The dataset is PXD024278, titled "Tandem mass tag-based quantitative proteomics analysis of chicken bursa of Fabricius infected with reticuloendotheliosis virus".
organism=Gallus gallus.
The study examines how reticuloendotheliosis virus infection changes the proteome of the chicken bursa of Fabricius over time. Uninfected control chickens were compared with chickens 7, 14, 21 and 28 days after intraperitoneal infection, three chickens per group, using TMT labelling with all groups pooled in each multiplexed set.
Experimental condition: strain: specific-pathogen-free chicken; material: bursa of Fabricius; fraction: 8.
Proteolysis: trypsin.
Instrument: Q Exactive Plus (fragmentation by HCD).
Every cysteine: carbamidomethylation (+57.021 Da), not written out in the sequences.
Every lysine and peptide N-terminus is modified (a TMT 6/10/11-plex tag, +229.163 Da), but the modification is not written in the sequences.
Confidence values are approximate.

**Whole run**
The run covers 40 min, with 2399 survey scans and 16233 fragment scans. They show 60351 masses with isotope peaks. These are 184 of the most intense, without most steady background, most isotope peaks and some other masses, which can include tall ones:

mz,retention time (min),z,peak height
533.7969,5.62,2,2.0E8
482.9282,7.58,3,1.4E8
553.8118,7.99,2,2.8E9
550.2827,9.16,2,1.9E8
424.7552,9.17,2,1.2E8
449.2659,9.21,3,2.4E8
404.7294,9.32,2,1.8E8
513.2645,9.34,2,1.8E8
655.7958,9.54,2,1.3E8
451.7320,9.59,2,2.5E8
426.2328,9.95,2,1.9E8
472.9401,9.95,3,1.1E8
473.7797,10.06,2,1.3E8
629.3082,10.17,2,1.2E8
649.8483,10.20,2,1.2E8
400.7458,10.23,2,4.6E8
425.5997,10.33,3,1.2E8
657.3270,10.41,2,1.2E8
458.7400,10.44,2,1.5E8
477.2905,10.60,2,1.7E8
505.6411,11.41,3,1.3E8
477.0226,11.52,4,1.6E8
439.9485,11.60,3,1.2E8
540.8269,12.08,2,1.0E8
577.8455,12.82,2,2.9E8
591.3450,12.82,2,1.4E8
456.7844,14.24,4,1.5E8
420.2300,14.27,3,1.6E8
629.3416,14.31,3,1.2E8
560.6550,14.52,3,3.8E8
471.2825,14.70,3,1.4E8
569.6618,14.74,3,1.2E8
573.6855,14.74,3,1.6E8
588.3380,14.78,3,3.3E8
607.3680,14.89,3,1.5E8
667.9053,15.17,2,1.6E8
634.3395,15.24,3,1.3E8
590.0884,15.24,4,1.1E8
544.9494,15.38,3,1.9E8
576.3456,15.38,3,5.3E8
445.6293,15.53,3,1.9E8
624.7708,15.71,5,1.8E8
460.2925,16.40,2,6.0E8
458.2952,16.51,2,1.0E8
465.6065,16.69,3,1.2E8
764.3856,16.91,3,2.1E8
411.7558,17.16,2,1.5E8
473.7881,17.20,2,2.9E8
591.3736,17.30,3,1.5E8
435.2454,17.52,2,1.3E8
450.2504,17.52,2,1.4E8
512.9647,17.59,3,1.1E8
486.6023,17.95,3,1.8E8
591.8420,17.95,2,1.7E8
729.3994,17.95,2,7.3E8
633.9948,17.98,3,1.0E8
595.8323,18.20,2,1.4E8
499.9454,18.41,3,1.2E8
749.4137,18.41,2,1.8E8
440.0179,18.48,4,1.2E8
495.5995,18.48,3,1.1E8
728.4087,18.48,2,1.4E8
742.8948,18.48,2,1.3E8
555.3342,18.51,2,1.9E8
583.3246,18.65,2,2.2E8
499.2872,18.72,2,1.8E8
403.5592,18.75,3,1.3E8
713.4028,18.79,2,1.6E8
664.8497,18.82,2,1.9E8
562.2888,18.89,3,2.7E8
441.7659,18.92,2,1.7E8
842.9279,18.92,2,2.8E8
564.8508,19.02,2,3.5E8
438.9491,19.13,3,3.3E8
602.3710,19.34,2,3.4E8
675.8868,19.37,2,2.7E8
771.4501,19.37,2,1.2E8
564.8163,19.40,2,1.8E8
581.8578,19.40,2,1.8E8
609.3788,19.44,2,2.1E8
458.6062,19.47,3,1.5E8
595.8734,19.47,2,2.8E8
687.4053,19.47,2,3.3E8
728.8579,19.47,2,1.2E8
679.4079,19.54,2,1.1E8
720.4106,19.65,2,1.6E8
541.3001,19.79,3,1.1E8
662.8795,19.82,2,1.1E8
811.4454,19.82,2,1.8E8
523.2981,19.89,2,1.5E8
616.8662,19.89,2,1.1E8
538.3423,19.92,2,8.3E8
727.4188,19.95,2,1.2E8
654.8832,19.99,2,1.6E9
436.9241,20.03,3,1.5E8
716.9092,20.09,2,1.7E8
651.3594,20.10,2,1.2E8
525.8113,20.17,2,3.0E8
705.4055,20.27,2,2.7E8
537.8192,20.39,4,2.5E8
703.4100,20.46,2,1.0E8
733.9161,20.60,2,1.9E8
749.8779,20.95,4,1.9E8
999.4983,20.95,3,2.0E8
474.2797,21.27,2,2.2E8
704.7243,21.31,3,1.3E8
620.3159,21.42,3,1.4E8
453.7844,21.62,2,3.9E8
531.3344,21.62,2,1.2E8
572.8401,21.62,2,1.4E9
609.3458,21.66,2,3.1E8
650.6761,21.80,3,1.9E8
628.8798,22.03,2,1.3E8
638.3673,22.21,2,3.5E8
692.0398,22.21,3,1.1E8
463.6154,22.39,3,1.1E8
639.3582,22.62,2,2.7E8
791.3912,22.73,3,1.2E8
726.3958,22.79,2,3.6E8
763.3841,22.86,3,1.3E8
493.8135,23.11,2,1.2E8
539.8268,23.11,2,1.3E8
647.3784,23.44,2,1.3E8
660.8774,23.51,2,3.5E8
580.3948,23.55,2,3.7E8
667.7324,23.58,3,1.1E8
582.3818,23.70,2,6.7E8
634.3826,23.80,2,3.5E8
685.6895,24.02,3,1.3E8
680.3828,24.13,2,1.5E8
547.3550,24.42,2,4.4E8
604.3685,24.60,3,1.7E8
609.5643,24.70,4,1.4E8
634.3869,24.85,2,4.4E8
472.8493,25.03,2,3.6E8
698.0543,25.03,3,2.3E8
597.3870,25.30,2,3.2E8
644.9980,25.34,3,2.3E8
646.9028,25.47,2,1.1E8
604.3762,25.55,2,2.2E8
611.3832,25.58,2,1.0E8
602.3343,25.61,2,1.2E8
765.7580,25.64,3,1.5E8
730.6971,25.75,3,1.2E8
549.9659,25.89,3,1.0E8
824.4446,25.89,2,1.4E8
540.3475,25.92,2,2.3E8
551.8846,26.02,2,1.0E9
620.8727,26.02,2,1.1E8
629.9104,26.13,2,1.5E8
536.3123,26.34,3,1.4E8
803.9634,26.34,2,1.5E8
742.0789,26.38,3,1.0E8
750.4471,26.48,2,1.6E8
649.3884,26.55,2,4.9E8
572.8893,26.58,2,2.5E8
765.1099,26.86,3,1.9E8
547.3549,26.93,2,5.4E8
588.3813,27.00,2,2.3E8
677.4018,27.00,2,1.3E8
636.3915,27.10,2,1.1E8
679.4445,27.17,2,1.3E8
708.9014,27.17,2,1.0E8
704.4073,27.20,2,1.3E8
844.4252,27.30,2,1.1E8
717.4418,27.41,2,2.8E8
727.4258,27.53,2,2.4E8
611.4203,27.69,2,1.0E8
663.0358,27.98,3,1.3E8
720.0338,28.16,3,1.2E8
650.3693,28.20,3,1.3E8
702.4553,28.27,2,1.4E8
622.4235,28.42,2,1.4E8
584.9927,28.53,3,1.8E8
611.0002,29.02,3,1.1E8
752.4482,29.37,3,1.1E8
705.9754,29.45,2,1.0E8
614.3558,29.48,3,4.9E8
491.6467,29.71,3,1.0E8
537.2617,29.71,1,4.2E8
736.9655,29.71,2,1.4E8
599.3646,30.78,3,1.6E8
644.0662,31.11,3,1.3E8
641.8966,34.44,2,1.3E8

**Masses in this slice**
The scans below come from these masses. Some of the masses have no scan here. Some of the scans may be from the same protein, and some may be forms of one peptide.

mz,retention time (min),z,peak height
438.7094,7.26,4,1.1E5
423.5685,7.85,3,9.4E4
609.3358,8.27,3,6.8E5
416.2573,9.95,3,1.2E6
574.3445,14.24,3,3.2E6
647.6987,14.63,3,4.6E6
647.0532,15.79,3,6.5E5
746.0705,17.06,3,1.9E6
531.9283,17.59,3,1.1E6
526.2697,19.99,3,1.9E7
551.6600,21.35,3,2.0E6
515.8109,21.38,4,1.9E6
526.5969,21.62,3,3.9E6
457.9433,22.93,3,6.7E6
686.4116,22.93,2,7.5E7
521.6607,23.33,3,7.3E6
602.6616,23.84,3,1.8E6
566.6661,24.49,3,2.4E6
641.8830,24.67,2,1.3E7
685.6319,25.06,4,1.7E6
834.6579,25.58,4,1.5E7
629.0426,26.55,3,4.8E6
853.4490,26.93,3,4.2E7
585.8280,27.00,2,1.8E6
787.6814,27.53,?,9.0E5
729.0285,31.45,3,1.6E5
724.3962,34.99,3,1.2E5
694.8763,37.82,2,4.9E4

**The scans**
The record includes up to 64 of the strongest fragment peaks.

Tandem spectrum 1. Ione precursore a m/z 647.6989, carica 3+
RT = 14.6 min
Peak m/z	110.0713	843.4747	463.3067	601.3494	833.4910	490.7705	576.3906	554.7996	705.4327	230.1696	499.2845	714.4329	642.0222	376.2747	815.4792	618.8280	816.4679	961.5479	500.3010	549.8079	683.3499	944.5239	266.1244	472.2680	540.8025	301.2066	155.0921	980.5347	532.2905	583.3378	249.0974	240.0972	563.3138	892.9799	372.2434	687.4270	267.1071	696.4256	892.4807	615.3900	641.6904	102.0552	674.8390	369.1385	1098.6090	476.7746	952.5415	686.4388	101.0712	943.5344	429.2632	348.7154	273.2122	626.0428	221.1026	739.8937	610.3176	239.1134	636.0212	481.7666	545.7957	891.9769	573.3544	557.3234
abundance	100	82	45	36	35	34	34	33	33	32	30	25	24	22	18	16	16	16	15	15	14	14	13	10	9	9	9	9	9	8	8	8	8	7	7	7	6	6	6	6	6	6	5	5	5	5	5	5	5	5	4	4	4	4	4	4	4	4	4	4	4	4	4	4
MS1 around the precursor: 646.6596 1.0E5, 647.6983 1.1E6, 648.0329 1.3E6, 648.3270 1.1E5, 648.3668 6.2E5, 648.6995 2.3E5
Peptide call: AAGATLEHQQELSK 99%
Protein: Serine/threonine-protein kinase MRCK beta (CDC42BPB, A0A8V0YK18)
Peaks accounted for:
Imm-Q: 101.0712
Imm-E: 102.0552
Imm-H: 110.0713
cleaved tag: 230.1696
internal EH-CO: 239.1134
internal EH-H2O: 249.0974
internal HQ: 266.1244
internal EH: 267.1071
a1: 273.2122
b1: 301.2066
b2: 372.2434
y1: 376.2747
b3: 429.2632
y2: 463.3067
y6-H2O++: 472.2680
b8-H2O++: 481.7666
b8++: 490.7705
b4: 500.3010
y7-H2O++: 540.8025
b9-H2O++: 545.7957
y7++: 549.8079
b9++: 554.7996
a5: 573.3544
y3: 576.3906
b5-H2O: 583.3378
b5: 601.3494
b10-NH3++: 610.3176
b10++: 618.8280
precursor-H2O+++: 641.6904
precursor-NH3+++: 642.0222
b11-NH3++: 674.8390
b11++: 683.3499
a6: 686.4388
y4-H2O: 687.4270
b6-H2O: 696.4256
y4: 705.4327
b6: 714.4329
b12++: 739.8937
y5-H2O: 815.4792
y5-NH3: 816.4679
y5: 833.4910
b7: 843.4747
y6-H2O: 943.5344
y6-NH3: 944.5239
a8: 952.5415
y6: 961.5479
b8: 980.5347
y7: 1098.6090

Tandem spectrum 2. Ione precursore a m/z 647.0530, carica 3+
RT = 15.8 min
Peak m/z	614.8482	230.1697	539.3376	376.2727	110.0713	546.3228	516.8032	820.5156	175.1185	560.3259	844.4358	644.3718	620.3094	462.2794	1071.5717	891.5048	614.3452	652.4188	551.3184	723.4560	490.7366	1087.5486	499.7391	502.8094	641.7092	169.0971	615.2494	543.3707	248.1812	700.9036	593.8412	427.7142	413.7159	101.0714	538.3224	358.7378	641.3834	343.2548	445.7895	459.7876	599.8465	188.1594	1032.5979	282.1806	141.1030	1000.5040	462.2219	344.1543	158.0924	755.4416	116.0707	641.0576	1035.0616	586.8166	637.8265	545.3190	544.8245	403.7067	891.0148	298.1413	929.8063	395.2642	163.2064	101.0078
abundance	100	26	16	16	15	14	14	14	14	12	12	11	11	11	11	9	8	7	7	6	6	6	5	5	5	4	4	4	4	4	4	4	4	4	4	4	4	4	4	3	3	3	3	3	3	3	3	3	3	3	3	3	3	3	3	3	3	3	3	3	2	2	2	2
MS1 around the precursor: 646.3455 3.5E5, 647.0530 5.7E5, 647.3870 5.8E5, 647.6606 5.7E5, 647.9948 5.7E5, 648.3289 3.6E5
Peptide call: KETTNSPAIYK 99%
Protein: U3 small nucleolar RNA-associated protein 11 (UTP11, E1BU24)
Peaks accounted for:
cleaved tag: 230.1697
internal PAI: 282.1806
b2++: 358.7378
y1: 376.2727
b4++: 459.7876
b5++: 516.8032
y2: 539.3376
b6-H2O++: 551.3184
b6++: 560.3259
b7-H2O++: 599.8465
precursor-H2O+++: 641.0576
precursor-NH3+++: 641.3834
b8++: 644.3718
y3: 652.4188
b9++: 700.9036
y4: 723.4560
y5: 820.5156
b5: 1032.5979

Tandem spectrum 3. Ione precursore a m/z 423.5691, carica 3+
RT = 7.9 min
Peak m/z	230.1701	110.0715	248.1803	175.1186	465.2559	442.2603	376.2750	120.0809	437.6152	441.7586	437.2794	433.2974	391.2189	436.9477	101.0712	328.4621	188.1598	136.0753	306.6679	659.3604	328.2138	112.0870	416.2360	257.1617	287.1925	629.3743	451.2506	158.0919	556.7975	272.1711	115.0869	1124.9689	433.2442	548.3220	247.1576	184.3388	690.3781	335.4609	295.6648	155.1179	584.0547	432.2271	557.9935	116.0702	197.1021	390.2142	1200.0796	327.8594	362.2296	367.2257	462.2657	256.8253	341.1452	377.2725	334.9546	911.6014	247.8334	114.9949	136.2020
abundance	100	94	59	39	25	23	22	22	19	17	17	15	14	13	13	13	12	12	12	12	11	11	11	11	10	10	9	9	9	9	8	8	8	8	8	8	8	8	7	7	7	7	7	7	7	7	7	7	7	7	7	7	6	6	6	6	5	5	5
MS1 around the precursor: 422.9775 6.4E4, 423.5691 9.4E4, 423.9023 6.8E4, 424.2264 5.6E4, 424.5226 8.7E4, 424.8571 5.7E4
Peptide call: none found

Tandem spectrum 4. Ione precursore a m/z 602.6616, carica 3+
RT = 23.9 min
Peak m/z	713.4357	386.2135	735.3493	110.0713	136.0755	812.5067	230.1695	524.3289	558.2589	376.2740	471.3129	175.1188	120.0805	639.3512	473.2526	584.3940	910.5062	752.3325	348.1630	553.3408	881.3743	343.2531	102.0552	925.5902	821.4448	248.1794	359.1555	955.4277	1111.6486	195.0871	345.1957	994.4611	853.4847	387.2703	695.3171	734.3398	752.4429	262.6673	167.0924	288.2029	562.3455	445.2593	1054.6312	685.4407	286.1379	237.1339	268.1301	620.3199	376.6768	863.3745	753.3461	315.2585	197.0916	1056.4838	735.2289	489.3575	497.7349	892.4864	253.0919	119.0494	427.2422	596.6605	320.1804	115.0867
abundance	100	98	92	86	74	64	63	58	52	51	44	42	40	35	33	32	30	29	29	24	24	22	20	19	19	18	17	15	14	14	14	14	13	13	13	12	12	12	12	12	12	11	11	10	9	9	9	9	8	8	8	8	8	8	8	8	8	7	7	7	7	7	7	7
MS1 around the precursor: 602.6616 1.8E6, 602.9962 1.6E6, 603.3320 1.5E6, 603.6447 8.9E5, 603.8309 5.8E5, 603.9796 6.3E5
Peptide call: LQLEVLEGHGDGPGR 99%
Protein: Acyl-coenzyme A thioesterase 1 (LOC428872, A0A8V0ZG55)
Peaks accounted for:
Imm-E: 102.0552
Imm-H: 110.0713
internal GH-CO: 167.0924
y1: 175.1188
internal GH: 195.0871
cleaved tag: 230.1695
a1: 315.2585
b1: 343.2531
y7++: 348.1630
y8++: 376.6768
y4: 386.2135
b2: 471.3129
y10++: 497.7349
y6: 558.2589
b3: 584.3940
precursor-H2O+++: 596.6605
a4: 685.4407
y7: 695.3171
b4: 713.4357
y8-H2O: 734.3398
y8: 752.3325
b5: 812.5067
y9-H2O: 863.3745
y9: 881.3743
b6: 925.5902
y10: 994.4611
b7: 1054.6312
b8: 1111.6486
Another precursor seems to contribute: DQFDYGTLDHVIR, charge 3, m/z 603.31; its peaks: y2 288.2029, y3 387.2703, b2 473.2526, y4 524.3289, b3 620.3199, y5 639.3512, b4 735.3493, y6 752.4429, y7 853.4847, y8 910.5062, b6 955.4277, b7 1056.4838

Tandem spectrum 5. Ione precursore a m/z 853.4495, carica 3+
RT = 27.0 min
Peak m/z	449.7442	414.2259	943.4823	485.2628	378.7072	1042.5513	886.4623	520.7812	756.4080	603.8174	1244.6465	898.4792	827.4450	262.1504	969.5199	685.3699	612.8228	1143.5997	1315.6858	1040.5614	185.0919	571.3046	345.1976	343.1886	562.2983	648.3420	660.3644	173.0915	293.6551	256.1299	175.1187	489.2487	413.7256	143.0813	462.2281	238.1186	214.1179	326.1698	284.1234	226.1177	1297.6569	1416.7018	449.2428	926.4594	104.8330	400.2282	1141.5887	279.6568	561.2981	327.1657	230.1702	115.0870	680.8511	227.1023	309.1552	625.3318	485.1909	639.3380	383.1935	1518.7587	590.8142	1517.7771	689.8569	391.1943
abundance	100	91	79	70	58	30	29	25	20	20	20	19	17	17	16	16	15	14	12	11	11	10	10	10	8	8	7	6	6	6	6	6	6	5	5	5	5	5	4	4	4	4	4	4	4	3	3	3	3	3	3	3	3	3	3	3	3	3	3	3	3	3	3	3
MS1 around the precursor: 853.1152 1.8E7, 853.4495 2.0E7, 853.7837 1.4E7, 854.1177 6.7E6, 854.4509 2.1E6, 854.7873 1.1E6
Peptide call: not identified

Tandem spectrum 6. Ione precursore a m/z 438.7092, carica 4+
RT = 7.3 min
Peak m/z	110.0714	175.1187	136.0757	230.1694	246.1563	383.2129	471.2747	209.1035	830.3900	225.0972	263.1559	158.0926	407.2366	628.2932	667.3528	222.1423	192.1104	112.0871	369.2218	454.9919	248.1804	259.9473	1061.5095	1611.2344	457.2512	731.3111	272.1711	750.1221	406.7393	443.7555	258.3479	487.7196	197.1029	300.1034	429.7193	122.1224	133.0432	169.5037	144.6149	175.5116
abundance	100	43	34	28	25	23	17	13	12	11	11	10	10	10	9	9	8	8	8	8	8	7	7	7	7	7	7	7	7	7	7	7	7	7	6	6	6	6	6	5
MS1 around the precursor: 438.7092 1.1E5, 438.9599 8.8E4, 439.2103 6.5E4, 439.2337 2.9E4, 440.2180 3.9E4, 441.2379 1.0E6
Peptide call: M[Oxidation]ASYSHTTNMHAR 75%; alternatively other 25%
Protein: Rho GTPase activating protein 30 (LOC101749378, A0A8V1AGK1), if the peptide is right
Peaks accounted for:
Imm-H: 110.0714
Imm-R-NH3: 112.0871
Imm-Y: 136.0757
y1-NH3: 158.0926
y1: 175.1187
y3++: 192.1104
internal SH-CO: 197.1029
internal HA: 209.1035
internal SH: 225.0972
cleaved tag: 230.1694
y2: 246.1563
y3: 383.2129
b3-CH4SO: 471.2747
y5: 628.2932
y7: 830.3900

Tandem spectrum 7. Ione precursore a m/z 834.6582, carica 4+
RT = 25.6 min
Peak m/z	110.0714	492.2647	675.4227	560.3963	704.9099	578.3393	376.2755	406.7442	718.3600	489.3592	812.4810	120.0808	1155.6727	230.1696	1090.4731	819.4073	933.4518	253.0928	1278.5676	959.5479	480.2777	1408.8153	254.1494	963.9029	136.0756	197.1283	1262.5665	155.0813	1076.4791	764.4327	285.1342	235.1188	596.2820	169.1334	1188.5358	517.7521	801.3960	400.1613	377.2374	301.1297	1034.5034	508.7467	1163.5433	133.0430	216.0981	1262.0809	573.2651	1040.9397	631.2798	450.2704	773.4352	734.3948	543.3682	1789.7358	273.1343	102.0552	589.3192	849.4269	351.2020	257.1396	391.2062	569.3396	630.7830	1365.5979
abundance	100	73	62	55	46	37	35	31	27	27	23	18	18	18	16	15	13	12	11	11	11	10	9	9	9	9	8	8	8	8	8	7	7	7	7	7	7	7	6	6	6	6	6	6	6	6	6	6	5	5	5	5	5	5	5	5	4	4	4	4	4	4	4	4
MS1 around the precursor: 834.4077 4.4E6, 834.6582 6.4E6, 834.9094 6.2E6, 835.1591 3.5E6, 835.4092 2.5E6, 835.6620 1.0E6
Peptide call: no reliable match

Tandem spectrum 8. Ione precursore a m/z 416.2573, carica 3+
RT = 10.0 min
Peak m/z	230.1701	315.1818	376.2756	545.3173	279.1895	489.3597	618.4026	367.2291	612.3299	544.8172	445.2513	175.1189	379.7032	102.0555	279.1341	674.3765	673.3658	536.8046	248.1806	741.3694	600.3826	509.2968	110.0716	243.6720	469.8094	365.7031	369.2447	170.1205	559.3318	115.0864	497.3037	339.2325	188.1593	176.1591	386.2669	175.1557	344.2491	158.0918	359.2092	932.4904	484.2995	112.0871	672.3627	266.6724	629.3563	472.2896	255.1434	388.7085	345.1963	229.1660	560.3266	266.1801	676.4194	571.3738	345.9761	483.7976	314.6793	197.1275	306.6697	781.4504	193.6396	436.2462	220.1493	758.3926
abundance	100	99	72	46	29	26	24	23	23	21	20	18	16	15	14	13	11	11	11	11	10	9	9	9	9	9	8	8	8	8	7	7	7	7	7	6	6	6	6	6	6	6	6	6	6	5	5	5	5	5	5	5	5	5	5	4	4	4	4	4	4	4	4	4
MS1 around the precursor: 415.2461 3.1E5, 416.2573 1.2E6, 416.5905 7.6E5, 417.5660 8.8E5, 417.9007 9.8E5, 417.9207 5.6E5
Peptide call: no reliable match

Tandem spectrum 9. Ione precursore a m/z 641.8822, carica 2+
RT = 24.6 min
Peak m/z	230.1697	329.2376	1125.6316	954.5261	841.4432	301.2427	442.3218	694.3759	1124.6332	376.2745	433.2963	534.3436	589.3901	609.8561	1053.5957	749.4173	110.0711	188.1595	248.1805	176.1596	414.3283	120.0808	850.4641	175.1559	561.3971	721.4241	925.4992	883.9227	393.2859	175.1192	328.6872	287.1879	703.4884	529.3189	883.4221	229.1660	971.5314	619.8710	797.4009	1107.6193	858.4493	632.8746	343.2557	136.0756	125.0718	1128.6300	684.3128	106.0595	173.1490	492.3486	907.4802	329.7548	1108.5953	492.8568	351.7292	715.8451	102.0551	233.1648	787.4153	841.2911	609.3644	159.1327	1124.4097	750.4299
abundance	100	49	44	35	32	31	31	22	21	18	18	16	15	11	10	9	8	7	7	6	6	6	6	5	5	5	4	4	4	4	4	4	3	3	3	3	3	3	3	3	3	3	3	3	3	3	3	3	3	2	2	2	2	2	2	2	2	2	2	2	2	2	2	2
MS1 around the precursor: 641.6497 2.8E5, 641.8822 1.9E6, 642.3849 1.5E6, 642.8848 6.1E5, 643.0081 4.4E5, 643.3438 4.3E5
Peptide call: VLFCTGK 90%; alternatively VIFCTGK 10%
The I/L forms fit the peaks equally well.
Protein: 2-oxoglutarate dehydrogenase complex component E1 (OGDH, A0A8V0Z715)
Peaks accounted for, taking the likeliest candidate:
Imm-F: 120.0808
cleaved tag: 230.1697
a1: 301.2427
b1: 329.2376
y1: 376.2745
a2: 414.3283
y2: 433.2963
b2: 442.3218
y3: 534.3436
a3: 561.3971
b3: 589.3901
precursor-H2O++: 632.8746
y4: 694.3759
a4: 721.4241
b4: 749.4173
y5: 841.4432
b5: 850.4641
b6: 907.4802
y6: 954.5261

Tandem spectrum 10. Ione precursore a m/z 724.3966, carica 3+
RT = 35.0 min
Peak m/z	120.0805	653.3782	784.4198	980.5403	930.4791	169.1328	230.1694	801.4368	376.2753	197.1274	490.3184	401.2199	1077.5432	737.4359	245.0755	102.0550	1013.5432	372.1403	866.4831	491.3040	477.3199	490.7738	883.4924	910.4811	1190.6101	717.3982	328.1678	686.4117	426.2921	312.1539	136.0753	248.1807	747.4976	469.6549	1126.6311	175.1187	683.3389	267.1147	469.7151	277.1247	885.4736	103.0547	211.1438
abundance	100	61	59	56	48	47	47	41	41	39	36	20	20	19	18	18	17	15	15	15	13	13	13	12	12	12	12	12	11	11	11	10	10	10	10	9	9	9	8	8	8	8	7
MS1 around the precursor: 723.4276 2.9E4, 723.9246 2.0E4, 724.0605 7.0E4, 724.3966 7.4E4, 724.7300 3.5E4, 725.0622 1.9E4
Peptide call: M[Oxidation]LPVDEFLPVMYNK as its M+1 isotope 95%
Protein: Collagen beta(1-O)galactosyltransferase 1 (COLGALT2, A0A8V0Y5H9)
Peaks accounted for:
Imm-E: 102.0550
Imm-F: 120.0805
Imm-Y: 136.0753
internal PV-CO: 169.1328
internal PV: 197.1274
internal LP: 211.1438
cleaved tag: 230.1694
internal DE: 245.0755
internal PVD: 312.1539
internal PVM: 328.1678
y1: 376.2753
b2-CH4SO: 426.2921
y2: 490.3184
y6++: 490.7738
y3: 653.3782
b4: 686.4117
b5-CH4SO: 737.4359
y4: 784.4198
b5: 801.4368
b6-CH4SO: 866.4831
y5: 883.4924
b6: 930.4791
y6: 980.5403
b7-CH4SO: 1013.5432
b7: 1077.5432
b8-CH4SO: 1126.6311

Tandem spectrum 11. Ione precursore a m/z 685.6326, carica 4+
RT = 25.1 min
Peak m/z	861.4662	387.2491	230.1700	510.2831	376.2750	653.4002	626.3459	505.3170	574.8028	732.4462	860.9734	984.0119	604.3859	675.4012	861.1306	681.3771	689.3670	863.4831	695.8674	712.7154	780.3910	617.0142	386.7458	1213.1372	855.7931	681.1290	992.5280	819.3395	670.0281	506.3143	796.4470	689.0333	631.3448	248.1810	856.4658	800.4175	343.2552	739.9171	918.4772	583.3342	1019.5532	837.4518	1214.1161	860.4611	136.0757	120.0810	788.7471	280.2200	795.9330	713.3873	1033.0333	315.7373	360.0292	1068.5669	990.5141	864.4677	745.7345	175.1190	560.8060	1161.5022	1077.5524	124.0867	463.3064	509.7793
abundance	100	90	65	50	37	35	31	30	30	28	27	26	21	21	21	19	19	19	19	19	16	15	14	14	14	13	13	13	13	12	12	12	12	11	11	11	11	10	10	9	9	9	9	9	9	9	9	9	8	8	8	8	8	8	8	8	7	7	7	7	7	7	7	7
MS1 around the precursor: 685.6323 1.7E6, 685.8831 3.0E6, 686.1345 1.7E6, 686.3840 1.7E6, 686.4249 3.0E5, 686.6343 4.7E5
Peptide call: KADMDELEKEMGAVEK 99%
Protein: Structural maintenance of chromosomes protein (SMC1, Q8AWB7)
Peaks accounted for:
cleaved tag: 230.1700
y1: 376.2750
b3++: 387.2491
y2: 505.3170
b5++: 510.2831
b6++: 574.8028
b9+++: 583.3342
y3: 604.3859
b10+++: 626.3459
b7++: 631.3448
b11+++: 670.0281
y8++: 675.4012
precursor-H2O++++: 681.1290
precursor-NH3++++: 681.3771
b12+++: 689.0333
b12+++ isotope: 689.3670
b8++: 695.8674
b13+++: 712.7154
y5: 732.4462
y9++: 739.9171
b14+++: 745.7345
b15+++: 788.7471
y11++: 860.9734
y6: 863.4831
y13++: 984.0119
y7: 992.5280
b5: 1019.5532
b13++: 1068.5669

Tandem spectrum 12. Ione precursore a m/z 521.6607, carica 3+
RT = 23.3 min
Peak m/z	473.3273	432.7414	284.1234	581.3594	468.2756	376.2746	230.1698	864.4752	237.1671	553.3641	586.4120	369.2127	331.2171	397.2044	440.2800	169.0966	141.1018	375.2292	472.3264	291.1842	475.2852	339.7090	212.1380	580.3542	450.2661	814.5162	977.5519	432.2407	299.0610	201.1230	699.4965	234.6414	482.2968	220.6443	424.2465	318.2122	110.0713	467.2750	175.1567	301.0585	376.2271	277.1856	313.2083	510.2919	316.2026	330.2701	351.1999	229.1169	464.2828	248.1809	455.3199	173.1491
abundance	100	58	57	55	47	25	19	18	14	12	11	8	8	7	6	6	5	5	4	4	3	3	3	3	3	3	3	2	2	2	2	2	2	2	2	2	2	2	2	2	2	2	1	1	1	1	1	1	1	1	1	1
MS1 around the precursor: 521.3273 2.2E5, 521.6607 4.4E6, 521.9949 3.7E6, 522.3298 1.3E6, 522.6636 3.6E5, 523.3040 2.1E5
Peptide call: THIPADILPK 99%
Protein: Sulfotransferase 1B1 (SULT1B1, Q8JG30)
Peaks accounted for:
Imm-H: 110.0713
internal PA-CO: 141.1018
internal PA: 169.0966
internal DI-CO: 201.1230
internal DI: 229.1169
cleaved tag: 230.1698
b2++: 234.6414
y2++: 237.1671
internal PAD: 284.1234
b3++: 291.1842
b1: 331.2171
b4++: 339.7090
b5++: 375.2292
y1: 376.2746
internal IPAD: 397.2044
b6++: 432.7414
a2: 440.2800
b2-H2O: 450.2661
y2-H2O: 455.3199
b2: 468.2756
y2: 473.3273
internal PADIL: 510.2919
a3: 553.3641
b3: 581.3594
y3: 586.4120
y4: 699.4965
y5: 814.5162
b6: 864.4752
b7: 977.5519

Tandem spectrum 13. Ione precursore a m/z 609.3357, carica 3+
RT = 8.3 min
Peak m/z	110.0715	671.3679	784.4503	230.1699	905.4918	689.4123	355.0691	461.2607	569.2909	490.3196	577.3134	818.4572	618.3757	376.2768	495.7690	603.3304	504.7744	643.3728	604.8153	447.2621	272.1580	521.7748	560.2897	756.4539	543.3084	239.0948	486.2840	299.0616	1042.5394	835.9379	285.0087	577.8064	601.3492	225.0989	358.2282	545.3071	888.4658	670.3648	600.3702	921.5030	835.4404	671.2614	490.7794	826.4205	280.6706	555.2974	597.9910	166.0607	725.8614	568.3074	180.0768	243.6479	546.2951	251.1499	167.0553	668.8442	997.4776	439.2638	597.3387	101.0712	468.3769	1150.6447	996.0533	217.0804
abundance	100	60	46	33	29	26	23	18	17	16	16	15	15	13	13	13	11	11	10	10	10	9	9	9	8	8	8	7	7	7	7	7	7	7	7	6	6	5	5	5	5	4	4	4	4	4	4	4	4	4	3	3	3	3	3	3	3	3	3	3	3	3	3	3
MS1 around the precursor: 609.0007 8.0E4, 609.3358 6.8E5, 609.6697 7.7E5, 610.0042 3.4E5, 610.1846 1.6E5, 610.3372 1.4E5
Peptide call: QQGQIHSEAQNK 99%
Protein: Collagen beta(1-O)galactosyltransferase 1 (COLGALT2, A0A8V0Y5H9)
Peaks accounted for:
Imm-Q: 101.0712
Imm-H: 110.0715
internal SE: 217.0804
internal HS: 225.0989
cleaved tag: 230.1699
internal IH: 251.1499
b1: 358.2282
y1: 376.2768
b6++: 461.2607
b2: 486.2840
y2: 490.3196
b7-H2O++: 495.7690
b7++: 504.7744
y7++: 521.7748
b3: 543.3084
b8-H2O++: 560.2897
b8++: 569.2909
y3-H2O: 600.3702
y3-NH3: 601.3492
precursor-H2O+++: 603.3304
b9++: 604.8153
y3: 618.3757
a4: 643.3728
b10++: 668.8442
b4: 671.3679
y4: 689.4123
b11++: 725.8614
a5: 756.4539
b5: 784.4503
y5: 818.4572
y6-NH3: 888.4658
y6: 905.4918
b6: 921.5030
y7: 1042.5394

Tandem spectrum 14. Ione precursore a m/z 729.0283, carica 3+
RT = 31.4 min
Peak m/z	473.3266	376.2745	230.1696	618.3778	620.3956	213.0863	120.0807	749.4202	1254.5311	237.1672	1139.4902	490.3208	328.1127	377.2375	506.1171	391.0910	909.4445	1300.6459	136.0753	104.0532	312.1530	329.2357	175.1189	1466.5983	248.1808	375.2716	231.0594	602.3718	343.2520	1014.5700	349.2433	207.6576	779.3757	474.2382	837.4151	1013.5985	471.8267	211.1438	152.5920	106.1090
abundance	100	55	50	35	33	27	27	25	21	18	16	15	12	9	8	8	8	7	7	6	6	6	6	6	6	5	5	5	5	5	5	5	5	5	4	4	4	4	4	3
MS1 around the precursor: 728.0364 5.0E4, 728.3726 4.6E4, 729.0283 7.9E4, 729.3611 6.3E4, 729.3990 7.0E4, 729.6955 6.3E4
Peptide call: FLQMCN[Deamidated]DDPDVFPK 95%
Protein: 2-oxoglutarate dehydrogenase complex component E1 (OGDH, A0A8V0Z715)
Peaks accounted for:
Imm-M: 104.0532
Imm-F: 120.0807
internal DP: 213.0863
cleaved tag: 230.1696
internal N[Deamidated]D: 231.0594
y2++: 237.1672
internal PDV: 312.1530
internal DDP: 328.1127
a1: 349.2433
y1: 376.2745
b1: 377.2375
internal CN[Deamidated]D: 391.0910
y2: 473.3266
b2: 490.3208
internal CN[Deamidated]DD: 506.1171
b3: 618.3778
y3: 620.3956
b4: 749.4202
b5: 909.4445
b8: 1254.5311
b10: 1466.5983

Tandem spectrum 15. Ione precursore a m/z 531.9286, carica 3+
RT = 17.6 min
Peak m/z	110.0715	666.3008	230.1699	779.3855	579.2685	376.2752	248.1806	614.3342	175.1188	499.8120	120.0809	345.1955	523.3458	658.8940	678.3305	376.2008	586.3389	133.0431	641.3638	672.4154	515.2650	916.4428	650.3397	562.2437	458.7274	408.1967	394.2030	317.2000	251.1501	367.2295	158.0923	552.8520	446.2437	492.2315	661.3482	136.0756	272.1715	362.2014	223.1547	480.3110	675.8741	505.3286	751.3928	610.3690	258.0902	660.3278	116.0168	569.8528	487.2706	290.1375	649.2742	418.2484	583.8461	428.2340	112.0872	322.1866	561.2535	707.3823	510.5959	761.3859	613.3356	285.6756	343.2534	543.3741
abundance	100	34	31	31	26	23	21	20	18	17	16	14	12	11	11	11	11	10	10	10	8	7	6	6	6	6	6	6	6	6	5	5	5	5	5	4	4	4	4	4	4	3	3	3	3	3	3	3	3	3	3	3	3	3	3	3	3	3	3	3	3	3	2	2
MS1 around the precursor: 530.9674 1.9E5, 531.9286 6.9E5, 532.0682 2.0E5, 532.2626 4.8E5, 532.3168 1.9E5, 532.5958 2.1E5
Peptide call: N[Deamidated]M[Oxidation]SVHLSPCFR 99%
Protein: Ribosomal protein S11 (RPS11, A0A8V0X317)
Peaks accounted for:
Imm-H: 110.0715
Imm-R-NH3: 112.0872
Imm-F: 120.0809
Imm-C(cam): 133.0431
y1-NH3: 158.0923
y1: 175.1188
internal HL-CO: 223.1547
cleaved tag: 230.1699
internal HL: 251.1501
internal PC: 258.0902
y4++: 290.1375
a1: 317.2000
y2: 322.1866
b1: 345.1955
b5++: 408.1967
b2-CH4SO: 428.2340
y7++: 458.7274
b2: 492.2315
precursor-CH4SO+++: 510.5959
b3-CH4SO: 515.2650
b3-H2O: 561.2535
b3: 579.2685
b4-CH4SO: 614.3342
y5-NH3: 649.2742
a4: 650.3397
y5: 666.3008
b4: 678.3305
b5-CH4SO: 751.3928
y6: 779.3855
y7: 916.4428

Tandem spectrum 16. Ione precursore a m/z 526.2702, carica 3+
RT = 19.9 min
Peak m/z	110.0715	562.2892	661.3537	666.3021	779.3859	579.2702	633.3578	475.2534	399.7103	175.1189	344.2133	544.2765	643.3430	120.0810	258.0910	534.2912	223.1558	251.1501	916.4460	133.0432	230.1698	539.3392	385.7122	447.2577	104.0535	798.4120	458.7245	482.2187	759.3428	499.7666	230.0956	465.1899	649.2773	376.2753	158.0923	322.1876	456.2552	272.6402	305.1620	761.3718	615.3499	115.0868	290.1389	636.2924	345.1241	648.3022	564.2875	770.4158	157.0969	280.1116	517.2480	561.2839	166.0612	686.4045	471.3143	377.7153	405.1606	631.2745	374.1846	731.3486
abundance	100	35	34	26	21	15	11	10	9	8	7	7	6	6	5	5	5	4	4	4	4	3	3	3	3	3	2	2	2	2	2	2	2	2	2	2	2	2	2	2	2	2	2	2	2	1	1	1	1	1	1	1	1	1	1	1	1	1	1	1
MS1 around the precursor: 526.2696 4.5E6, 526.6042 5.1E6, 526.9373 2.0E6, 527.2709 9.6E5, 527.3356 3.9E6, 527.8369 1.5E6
Relative to scan 15, the neutral mass is about 16.98 Da lighter. Shared peaks include that scan's y1, y2, y4++, y5, y6, y7 and y7++. Shifted by that mass, divided by the ion's charge: that scan's b2 to 475.2534, b3 to 562.2892, b4 to 661.3537, b5++ to 399.7103.
Peptide call: NMSVHLSPCFR 99%
Protein: Ribosomal protein S11 (RPS11, A0A8V0X317)
Peaks accounted for:
Imm-M: 104.0535
Imm-H: 110.0715
Imm-F: 120.0810
Imm-C(cam): 133.0432
y1-NH3: 158.0923
y1: 175.1189
internal HL-CO: 223.1558
internal PC-CO: 230.0956
cleaved tag: 230.1698
internal HL: 251.1501
internal PC: 258.0910
y4++: 290.1389
y2-NH3: 305.1620
y2: 322.1876
b1: 344.2133
internal SPC: 345.1241
b5++: 399.7103
internal PCF: 405.1606
a2: 447.2577
b6++: 456.2552
y7++: 458.7245
y3-NH3: 465.1899
b2: 475.2534
y3: 482.2187
b7++: 499.7666
a3: 534.2912
b3-H2O: 544.2765
b3: 562.2892
y4: 579.2702
a4: 633.3578
b4-H2O: 643.3430
y5-NH3: 649.2773
b4: 661.3537
y5: 666.3021
y6-H2O: 761.3718
a5: 770.4158
y6: 779.3859
b5: 798.4120
y7: 916.4460

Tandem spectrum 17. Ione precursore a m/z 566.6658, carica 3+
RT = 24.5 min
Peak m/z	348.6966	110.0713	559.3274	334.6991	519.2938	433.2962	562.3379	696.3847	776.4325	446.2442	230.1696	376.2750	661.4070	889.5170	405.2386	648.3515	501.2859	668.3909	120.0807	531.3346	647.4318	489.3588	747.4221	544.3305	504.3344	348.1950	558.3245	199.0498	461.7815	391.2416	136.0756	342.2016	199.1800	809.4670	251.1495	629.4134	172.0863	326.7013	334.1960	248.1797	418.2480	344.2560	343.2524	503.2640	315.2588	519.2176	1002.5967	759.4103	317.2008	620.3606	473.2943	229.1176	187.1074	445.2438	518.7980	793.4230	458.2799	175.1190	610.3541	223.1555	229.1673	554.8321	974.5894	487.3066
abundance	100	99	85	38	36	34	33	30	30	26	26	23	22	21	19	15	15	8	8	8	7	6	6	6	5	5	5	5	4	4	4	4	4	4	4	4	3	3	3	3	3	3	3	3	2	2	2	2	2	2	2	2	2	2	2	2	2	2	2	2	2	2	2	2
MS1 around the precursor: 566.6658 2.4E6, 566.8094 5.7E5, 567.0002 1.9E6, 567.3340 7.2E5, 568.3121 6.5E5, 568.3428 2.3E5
Peptide call: SELHLLDVEGK 99%
Protein: U3 small nucleolar RNA-associated protein 11 (UTP11, E1BU24)
Peaks accounted for:
Imm-H: 110.0713
internal LH-CO: 223.1555
internal LD: 229.1176
cleaved tag: 230.1696
internal LH: 251.1495
b1: 317.2008
internal LLD: 342.2016
b4++: 348.6966
y1: 376.2750
b5++: 405.2386
a2: 418.2480
y2: 433.2962
b2: 446.2442
b6++: 461.7815
b7++: 519.2938
a3: 531.3346
y3-H2O: 544.3305
b3: 559.3274
y3: 562.3379
y4: 661.4070
a4: 668.3909
b4: 696.3847
y5-NH3: 759.4103
y5: 776.4325
b5: 809.4670
y6: 889.5170
y7: 1002.5967

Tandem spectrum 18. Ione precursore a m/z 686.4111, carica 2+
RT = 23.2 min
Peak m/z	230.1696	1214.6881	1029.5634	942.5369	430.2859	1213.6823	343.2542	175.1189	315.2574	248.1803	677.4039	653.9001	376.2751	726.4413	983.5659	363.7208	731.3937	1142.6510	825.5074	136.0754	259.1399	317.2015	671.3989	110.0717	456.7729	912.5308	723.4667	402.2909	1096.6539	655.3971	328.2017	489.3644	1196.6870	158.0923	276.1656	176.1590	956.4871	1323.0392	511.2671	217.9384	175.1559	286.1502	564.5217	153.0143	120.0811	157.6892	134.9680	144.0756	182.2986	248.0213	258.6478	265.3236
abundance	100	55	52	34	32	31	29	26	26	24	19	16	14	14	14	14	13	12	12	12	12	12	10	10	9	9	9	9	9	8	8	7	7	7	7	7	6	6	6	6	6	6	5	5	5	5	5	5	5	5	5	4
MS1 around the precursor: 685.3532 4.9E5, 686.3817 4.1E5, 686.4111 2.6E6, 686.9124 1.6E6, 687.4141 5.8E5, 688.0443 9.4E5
Peptide call: LSPQAVSAITR 99%
Protein: Sorcin (SRI, A0A8V0XPG3)
Peaks accounted for:
y1-NH3: 158.0923
y1: 175.1189
cleaved tag: 230.1696
y2-NH3: 259.1399
y2: 276.1656
a1: 315.2574
b1: 343.2542
a2: 402.2909
b2: 430.2859
b4: 655.3971
precursor-H2O++: 677.4039
b5: 726.4413
b6: 825.5074
b7: 912.5308
y9: 942.5369
b8: 983.5659
y10: 1029.5634
b9: 1096.6539

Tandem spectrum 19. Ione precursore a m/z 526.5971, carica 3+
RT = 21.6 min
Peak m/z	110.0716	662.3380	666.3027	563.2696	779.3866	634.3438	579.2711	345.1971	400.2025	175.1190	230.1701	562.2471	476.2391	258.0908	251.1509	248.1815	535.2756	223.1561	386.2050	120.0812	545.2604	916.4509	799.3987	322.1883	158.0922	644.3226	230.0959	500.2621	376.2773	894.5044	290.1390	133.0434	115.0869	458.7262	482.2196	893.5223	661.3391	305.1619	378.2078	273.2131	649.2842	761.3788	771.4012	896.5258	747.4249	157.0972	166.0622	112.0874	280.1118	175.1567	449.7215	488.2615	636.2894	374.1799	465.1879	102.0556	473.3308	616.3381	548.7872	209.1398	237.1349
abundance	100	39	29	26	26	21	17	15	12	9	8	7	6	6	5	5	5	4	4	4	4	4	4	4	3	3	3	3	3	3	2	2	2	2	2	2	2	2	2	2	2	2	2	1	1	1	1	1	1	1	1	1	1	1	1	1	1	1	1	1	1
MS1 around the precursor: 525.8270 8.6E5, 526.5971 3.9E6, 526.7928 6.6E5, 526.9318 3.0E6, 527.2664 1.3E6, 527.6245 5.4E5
Relative to scan 16, the neutral mass is about 0.98 Da heavier. The peaks in common include that scan's y2, y3, y4, y4++, y5, y6, y7 and y7++. Shifted by that mass: scan 16's b1 to 345.1971, b2 to 476.2391, b3 to 563.2696, b4 to 662.3380, b5 to 799.3987.
Peptide call: N[Deamidated]MSVHLSPCFR 99%
Protein: Ribosomal protein S11 (RPS11, A0A8V0X317)
Peaks accounted for:
Imm-H: 110.0716
Imm-R-NH3: 112.0874
Imm-F: 120.0812
Imm-C(cam): 133.0434
y1-NH3: 158.0922
y1: 175.1190
internal VH-CO: 209.1398
internal HL-CO: 223.1561
internal PC-CO: 230.0959
cleaved tag: 230.1701
internal VH: 237.1349
internal HL: 251.1509
internal PC: 258.0908
y4++: 290.1390
y2-NH3: 305.1619
y2: 322.1883
b1: 345.1971
b5++: 400.2025
y7-H2O++: 449.7215
y7++: 458.7262
y3-NH3: 465.1879
b2: 476.2391
y3: 482.2196
b7++: 500.2621
a3: 535.2756
b3-H2O: 545.2604
b8++: 548.7872
y4-NH3: 562.2471
b3: 563.2696
y4: 579.2711
a4: 634.3438
b4-H2O: 644.3226
b4: 662.3380
y5: 666.3027
y6-H2O: 761.3788
a5: 771.4012
y6: 779.3866
b5: 799.3987
y7: 916.4509

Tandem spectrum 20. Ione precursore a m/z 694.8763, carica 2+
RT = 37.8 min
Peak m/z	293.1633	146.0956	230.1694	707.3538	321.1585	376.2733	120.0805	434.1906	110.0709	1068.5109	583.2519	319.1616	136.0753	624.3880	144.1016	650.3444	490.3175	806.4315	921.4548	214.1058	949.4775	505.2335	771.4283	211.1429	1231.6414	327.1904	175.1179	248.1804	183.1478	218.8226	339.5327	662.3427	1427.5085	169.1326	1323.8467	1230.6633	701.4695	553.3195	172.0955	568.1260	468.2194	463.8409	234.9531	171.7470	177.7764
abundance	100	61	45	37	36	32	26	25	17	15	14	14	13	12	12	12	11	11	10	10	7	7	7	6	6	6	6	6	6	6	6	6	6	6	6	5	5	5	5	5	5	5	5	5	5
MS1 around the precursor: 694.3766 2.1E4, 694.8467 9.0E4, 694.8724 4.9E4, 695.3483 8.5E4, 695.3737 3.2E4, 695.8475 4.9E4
Peptide call: unassigned

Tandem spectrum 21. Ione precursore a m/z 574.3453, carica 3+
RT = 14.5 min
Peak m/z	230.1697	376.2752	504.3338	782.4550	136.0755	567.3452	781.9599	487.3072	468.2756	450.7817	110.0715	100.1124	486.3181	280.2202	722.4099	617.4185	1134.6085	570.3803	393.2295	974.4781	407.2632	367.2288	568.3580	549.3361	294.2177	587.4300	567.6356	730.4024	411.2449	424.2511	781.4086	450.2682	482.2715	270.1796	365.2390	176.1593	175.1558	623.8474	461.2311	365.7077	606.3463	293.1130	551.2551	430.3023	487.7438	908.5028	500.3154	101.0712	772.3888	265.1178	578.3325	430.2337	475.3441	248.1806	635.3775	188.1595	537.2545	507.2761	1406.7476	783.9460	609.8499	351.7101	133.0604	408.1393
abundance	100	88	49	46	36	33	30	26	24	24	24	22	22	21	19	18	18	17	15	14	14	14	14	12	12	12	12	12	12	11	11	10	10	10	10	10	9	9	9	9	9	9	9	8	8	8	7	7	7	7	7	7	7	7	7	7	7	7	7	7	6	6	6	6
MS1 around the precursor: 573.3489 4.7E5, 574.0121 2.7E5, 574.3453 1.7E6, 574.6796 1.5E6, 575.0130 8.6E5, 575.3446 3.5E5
Peptide call: KPESVSCVK 99%
Protein: Actin filament-associated protein 1 (AFAP1, Q90738)
Peaks accounted for:
cleaved tag: 230.1697
b1++: 294.2177
y1: 376.2752
b3++: 407.2632
y5++: 411.2449
b4++: 450.7817
y2: 475.3441
b5++: 500.3154
b1: 587.4300
b7++: 623.8474
y3: 635.3775
y4: 722.4099
y6: 908.5028
y8: 1134.6085

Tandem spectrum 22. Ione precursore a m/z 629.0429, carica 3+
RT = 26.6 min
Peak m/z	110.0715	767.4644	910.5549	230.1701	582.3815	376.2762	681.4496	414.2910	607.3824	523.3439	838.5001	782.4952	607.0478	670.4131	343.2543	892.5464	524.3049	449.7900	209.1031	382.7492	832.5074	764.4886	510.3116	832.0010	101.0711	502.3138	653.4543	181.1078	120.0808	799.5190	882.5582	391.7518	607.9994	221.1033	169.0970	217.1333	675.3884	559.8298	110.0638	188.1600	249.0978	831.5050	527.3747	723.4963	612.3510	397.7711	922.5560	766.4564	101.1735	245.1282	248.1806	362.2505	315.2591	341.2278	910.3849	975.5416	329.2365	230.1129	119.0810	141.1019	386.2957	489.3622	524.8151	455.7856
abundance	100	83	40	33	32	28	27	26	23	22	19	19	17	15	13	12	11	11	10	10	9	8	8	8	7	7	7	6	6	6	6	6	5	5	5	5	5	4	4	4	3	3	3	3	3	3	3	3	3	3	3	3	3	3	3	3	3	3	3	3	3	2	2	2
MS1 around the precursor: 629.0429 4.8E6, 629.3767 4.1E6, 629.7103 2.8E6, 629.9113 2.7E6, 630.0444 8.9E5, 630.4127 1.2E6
Peptide call: LAPAVTQHAPFFK 99%
Protein: Thioredoxin-dependent peroxide reductase, mitochondrial (PRDX3, A0A8V0XEE4)
Peaks accounted for:
Imm-Q: 101.0711
Imm-H: 110.0715
Imm-F: 120.0808
internal AP-CO: 141.1019
internal AP: 169.0970
internal HA-CO: 181.1078
internal HA: 209.1031
internal PF-CO: 217.1333
internal TQ: 230.1129
cleaved tag: 230.1701
internal PF: 245.1282
a1: 315.2591
b1: 343.2543
y1: 376.2762
a2: 386.2957
b2: 414.2910
y2: 523.3439
b9++: 559.8298
b4: 582.3815
a5: 653.4543
y3: 670.4131
b5: 681.4496
b6-H2O: 764.4886
y4: 767.4644
b6: 782.4952
y5: 838.5001
a7: 882.5582
b7-H2O: 892.5464
b7: 910.5549

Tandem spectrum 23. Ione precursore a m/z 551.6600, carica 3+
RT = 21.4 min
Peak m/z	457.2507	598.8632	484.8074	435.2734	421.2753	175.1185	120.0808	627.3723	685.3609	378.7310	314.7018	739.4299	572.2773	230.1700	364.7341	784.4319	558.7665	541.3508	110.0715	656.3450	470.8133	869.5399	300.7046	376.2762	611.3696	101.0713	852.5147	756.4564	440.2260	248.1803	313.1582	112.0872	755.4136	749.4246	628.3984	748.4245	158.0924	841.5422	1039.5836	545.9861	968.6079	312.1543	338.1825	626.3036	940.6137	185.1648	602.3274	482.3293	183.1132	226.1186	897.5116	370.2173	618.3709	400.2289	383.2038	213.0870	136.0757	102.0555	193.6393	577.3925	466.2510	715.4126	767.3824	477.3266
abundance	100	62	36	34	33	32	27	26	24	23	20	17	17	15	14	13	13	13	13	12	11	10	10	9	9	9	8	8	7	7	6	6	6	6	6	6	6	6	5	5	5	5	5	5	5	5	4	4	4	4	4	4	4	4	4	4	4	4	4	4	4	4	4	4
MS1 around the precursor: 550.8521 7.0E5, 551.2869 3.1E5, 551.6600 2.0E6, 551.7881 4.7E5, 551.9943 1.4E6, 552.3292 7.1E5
Peptide call: RLEQLVLDGPQR 99%
Protein: Serine/threonine-protein kinase MRCK beta (CDC42BPB, A0A8V0YK18)
Peaks accounted for:
Imm-Q: 101.0713
Imm-E: 102.0555
Imm-R-NH3: 112.0872
y1-NH3: 158.0924
y1: 175.1185
b1++: 193.6393
internal PQ: 226.1186
cleaved tag: 230.1700
b3++: 314.7018
b4-NH3++: 370.2173
b4++: 378.7310
y3-NH3: 383.2038
y3: 400.2289
b5++: 435.2734
y4-NH3: 440.2260
y4: 457.2507
b2-NH3: 482.3293
b6++: 484.8074
b7++: 541.3508
precursor-NH3+++: 545.9861
y5: 572.2773
b8++: 598.8632
b3-NH3: 611.3696
b9-H2O++: 618.3709
b9++: 627.3723
b3: 628.3984
y6: 685.3609
b4-NH3: 739.4299
b4: 756.4564
y7: 784.4319
a5: 841.5422
b5-NH3: 852.5147
b5: 869.5399
y8: 897.5116
a6: 940.6137
b6: 968.6079

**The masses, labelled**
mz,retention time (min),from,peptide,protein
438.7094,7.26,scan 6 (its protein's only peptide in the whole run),M[Oxidation]ASYSHTTNMHAR (uncertain),"Rho GTPase activating protein 30 (A0A8V1AGK1), if the peptide is right (rests on one peptide)"
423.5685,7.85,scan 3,no label,-
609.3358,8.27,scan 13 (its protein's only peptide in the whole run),QQGQIHSEAQNK,COLGALT2 (rests on one peptide)
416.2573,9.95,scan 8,no label,-
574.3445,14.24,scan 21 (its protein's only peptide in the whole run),KPESVSCVK,AFAP1 (rests on one peptide)
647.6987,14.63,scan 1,AAGATLEHQQELSK,CDC42BPB
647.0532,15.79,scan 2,KETTNSPAIYK,UTP11
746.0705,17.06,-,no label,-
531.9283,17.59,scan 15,N[Deamidated]M[Oxidation]SVHLSPCFR,RPS11
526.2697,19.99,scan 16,NMSVHLSPCFR,RPS11
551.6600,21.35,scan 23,RLEQLVLDGPQR,CDC42BPB
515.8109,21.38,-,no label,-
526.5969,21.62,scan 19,N[Deamidated]MSVHLSPCFR,RPS11
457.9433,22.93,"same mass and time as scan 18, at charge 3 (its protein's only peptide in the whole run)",LSPQAVSAITR,SRI (rests on one peptide)
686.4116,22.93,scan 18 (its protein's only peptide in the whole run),LSPQAVSAITR,SRI (rests on one peptide)
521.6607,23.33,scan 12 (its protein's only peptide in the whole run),THIPADILPK,SULT1B1 (rests on one peptide)
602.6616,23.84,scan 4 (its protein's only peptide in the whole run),LQLEVLEGHGDGPGR,Acyl-coenzyme A thioesterase 1 (A0A8V0ZG55) (rests on one peptide)
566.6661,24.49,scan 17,SELHLLDVEGK,UTP11
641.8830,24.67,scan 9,VLFCTGK,OGDH
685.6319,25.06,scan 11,KADMDELEKEMGAVEK,SMC1
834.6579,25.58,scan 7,no label,-
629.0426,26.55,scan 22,LAPAVTQHAPFFK,PRDX3
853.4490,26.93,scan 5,no label,-
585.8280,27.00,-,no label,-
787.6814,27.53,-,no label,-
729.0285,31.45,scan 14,FLQMCN[Deamidated]DDPDVFPK,OGDH
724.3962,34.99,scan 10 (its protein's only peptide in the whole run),M[Oxidation]LPVDEFLPVMYNK as its M+1 isotope,COLGALT2 (rests on one peptide)
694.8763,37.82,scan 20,no label,-

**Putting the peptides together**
- Scans 1 and 23: 2 peptides of Serine/threonine-protein kinase MRCK beta (CDC42BPB, A0A8V0YK18). These scans cover residues 9-20 and 673-686 of its 1719 residues.
- Scans 2 and 17: 2 peptides of U3 small nucleolar RNA-associated protein 11 (UTP11, E1BU24). These scans cover residues 121-131 and 236-246 of its 253 residues.
- Scans 9 and 14: 2 peptides of 2-oxoglutarate dehydrogenase complex component E1 (OGDH, A0A8V0Z715). These scans cover residues 797-810 and 898-904 of its 1020 residues.
- Scans 10 and 13: 2 peptides of Collagen beta(1-O)galactosyltransferase 1 (COLGALT2, A0A8V0Y5H9). These scans cover residues 603-616 and 681-692 of its 710 residues.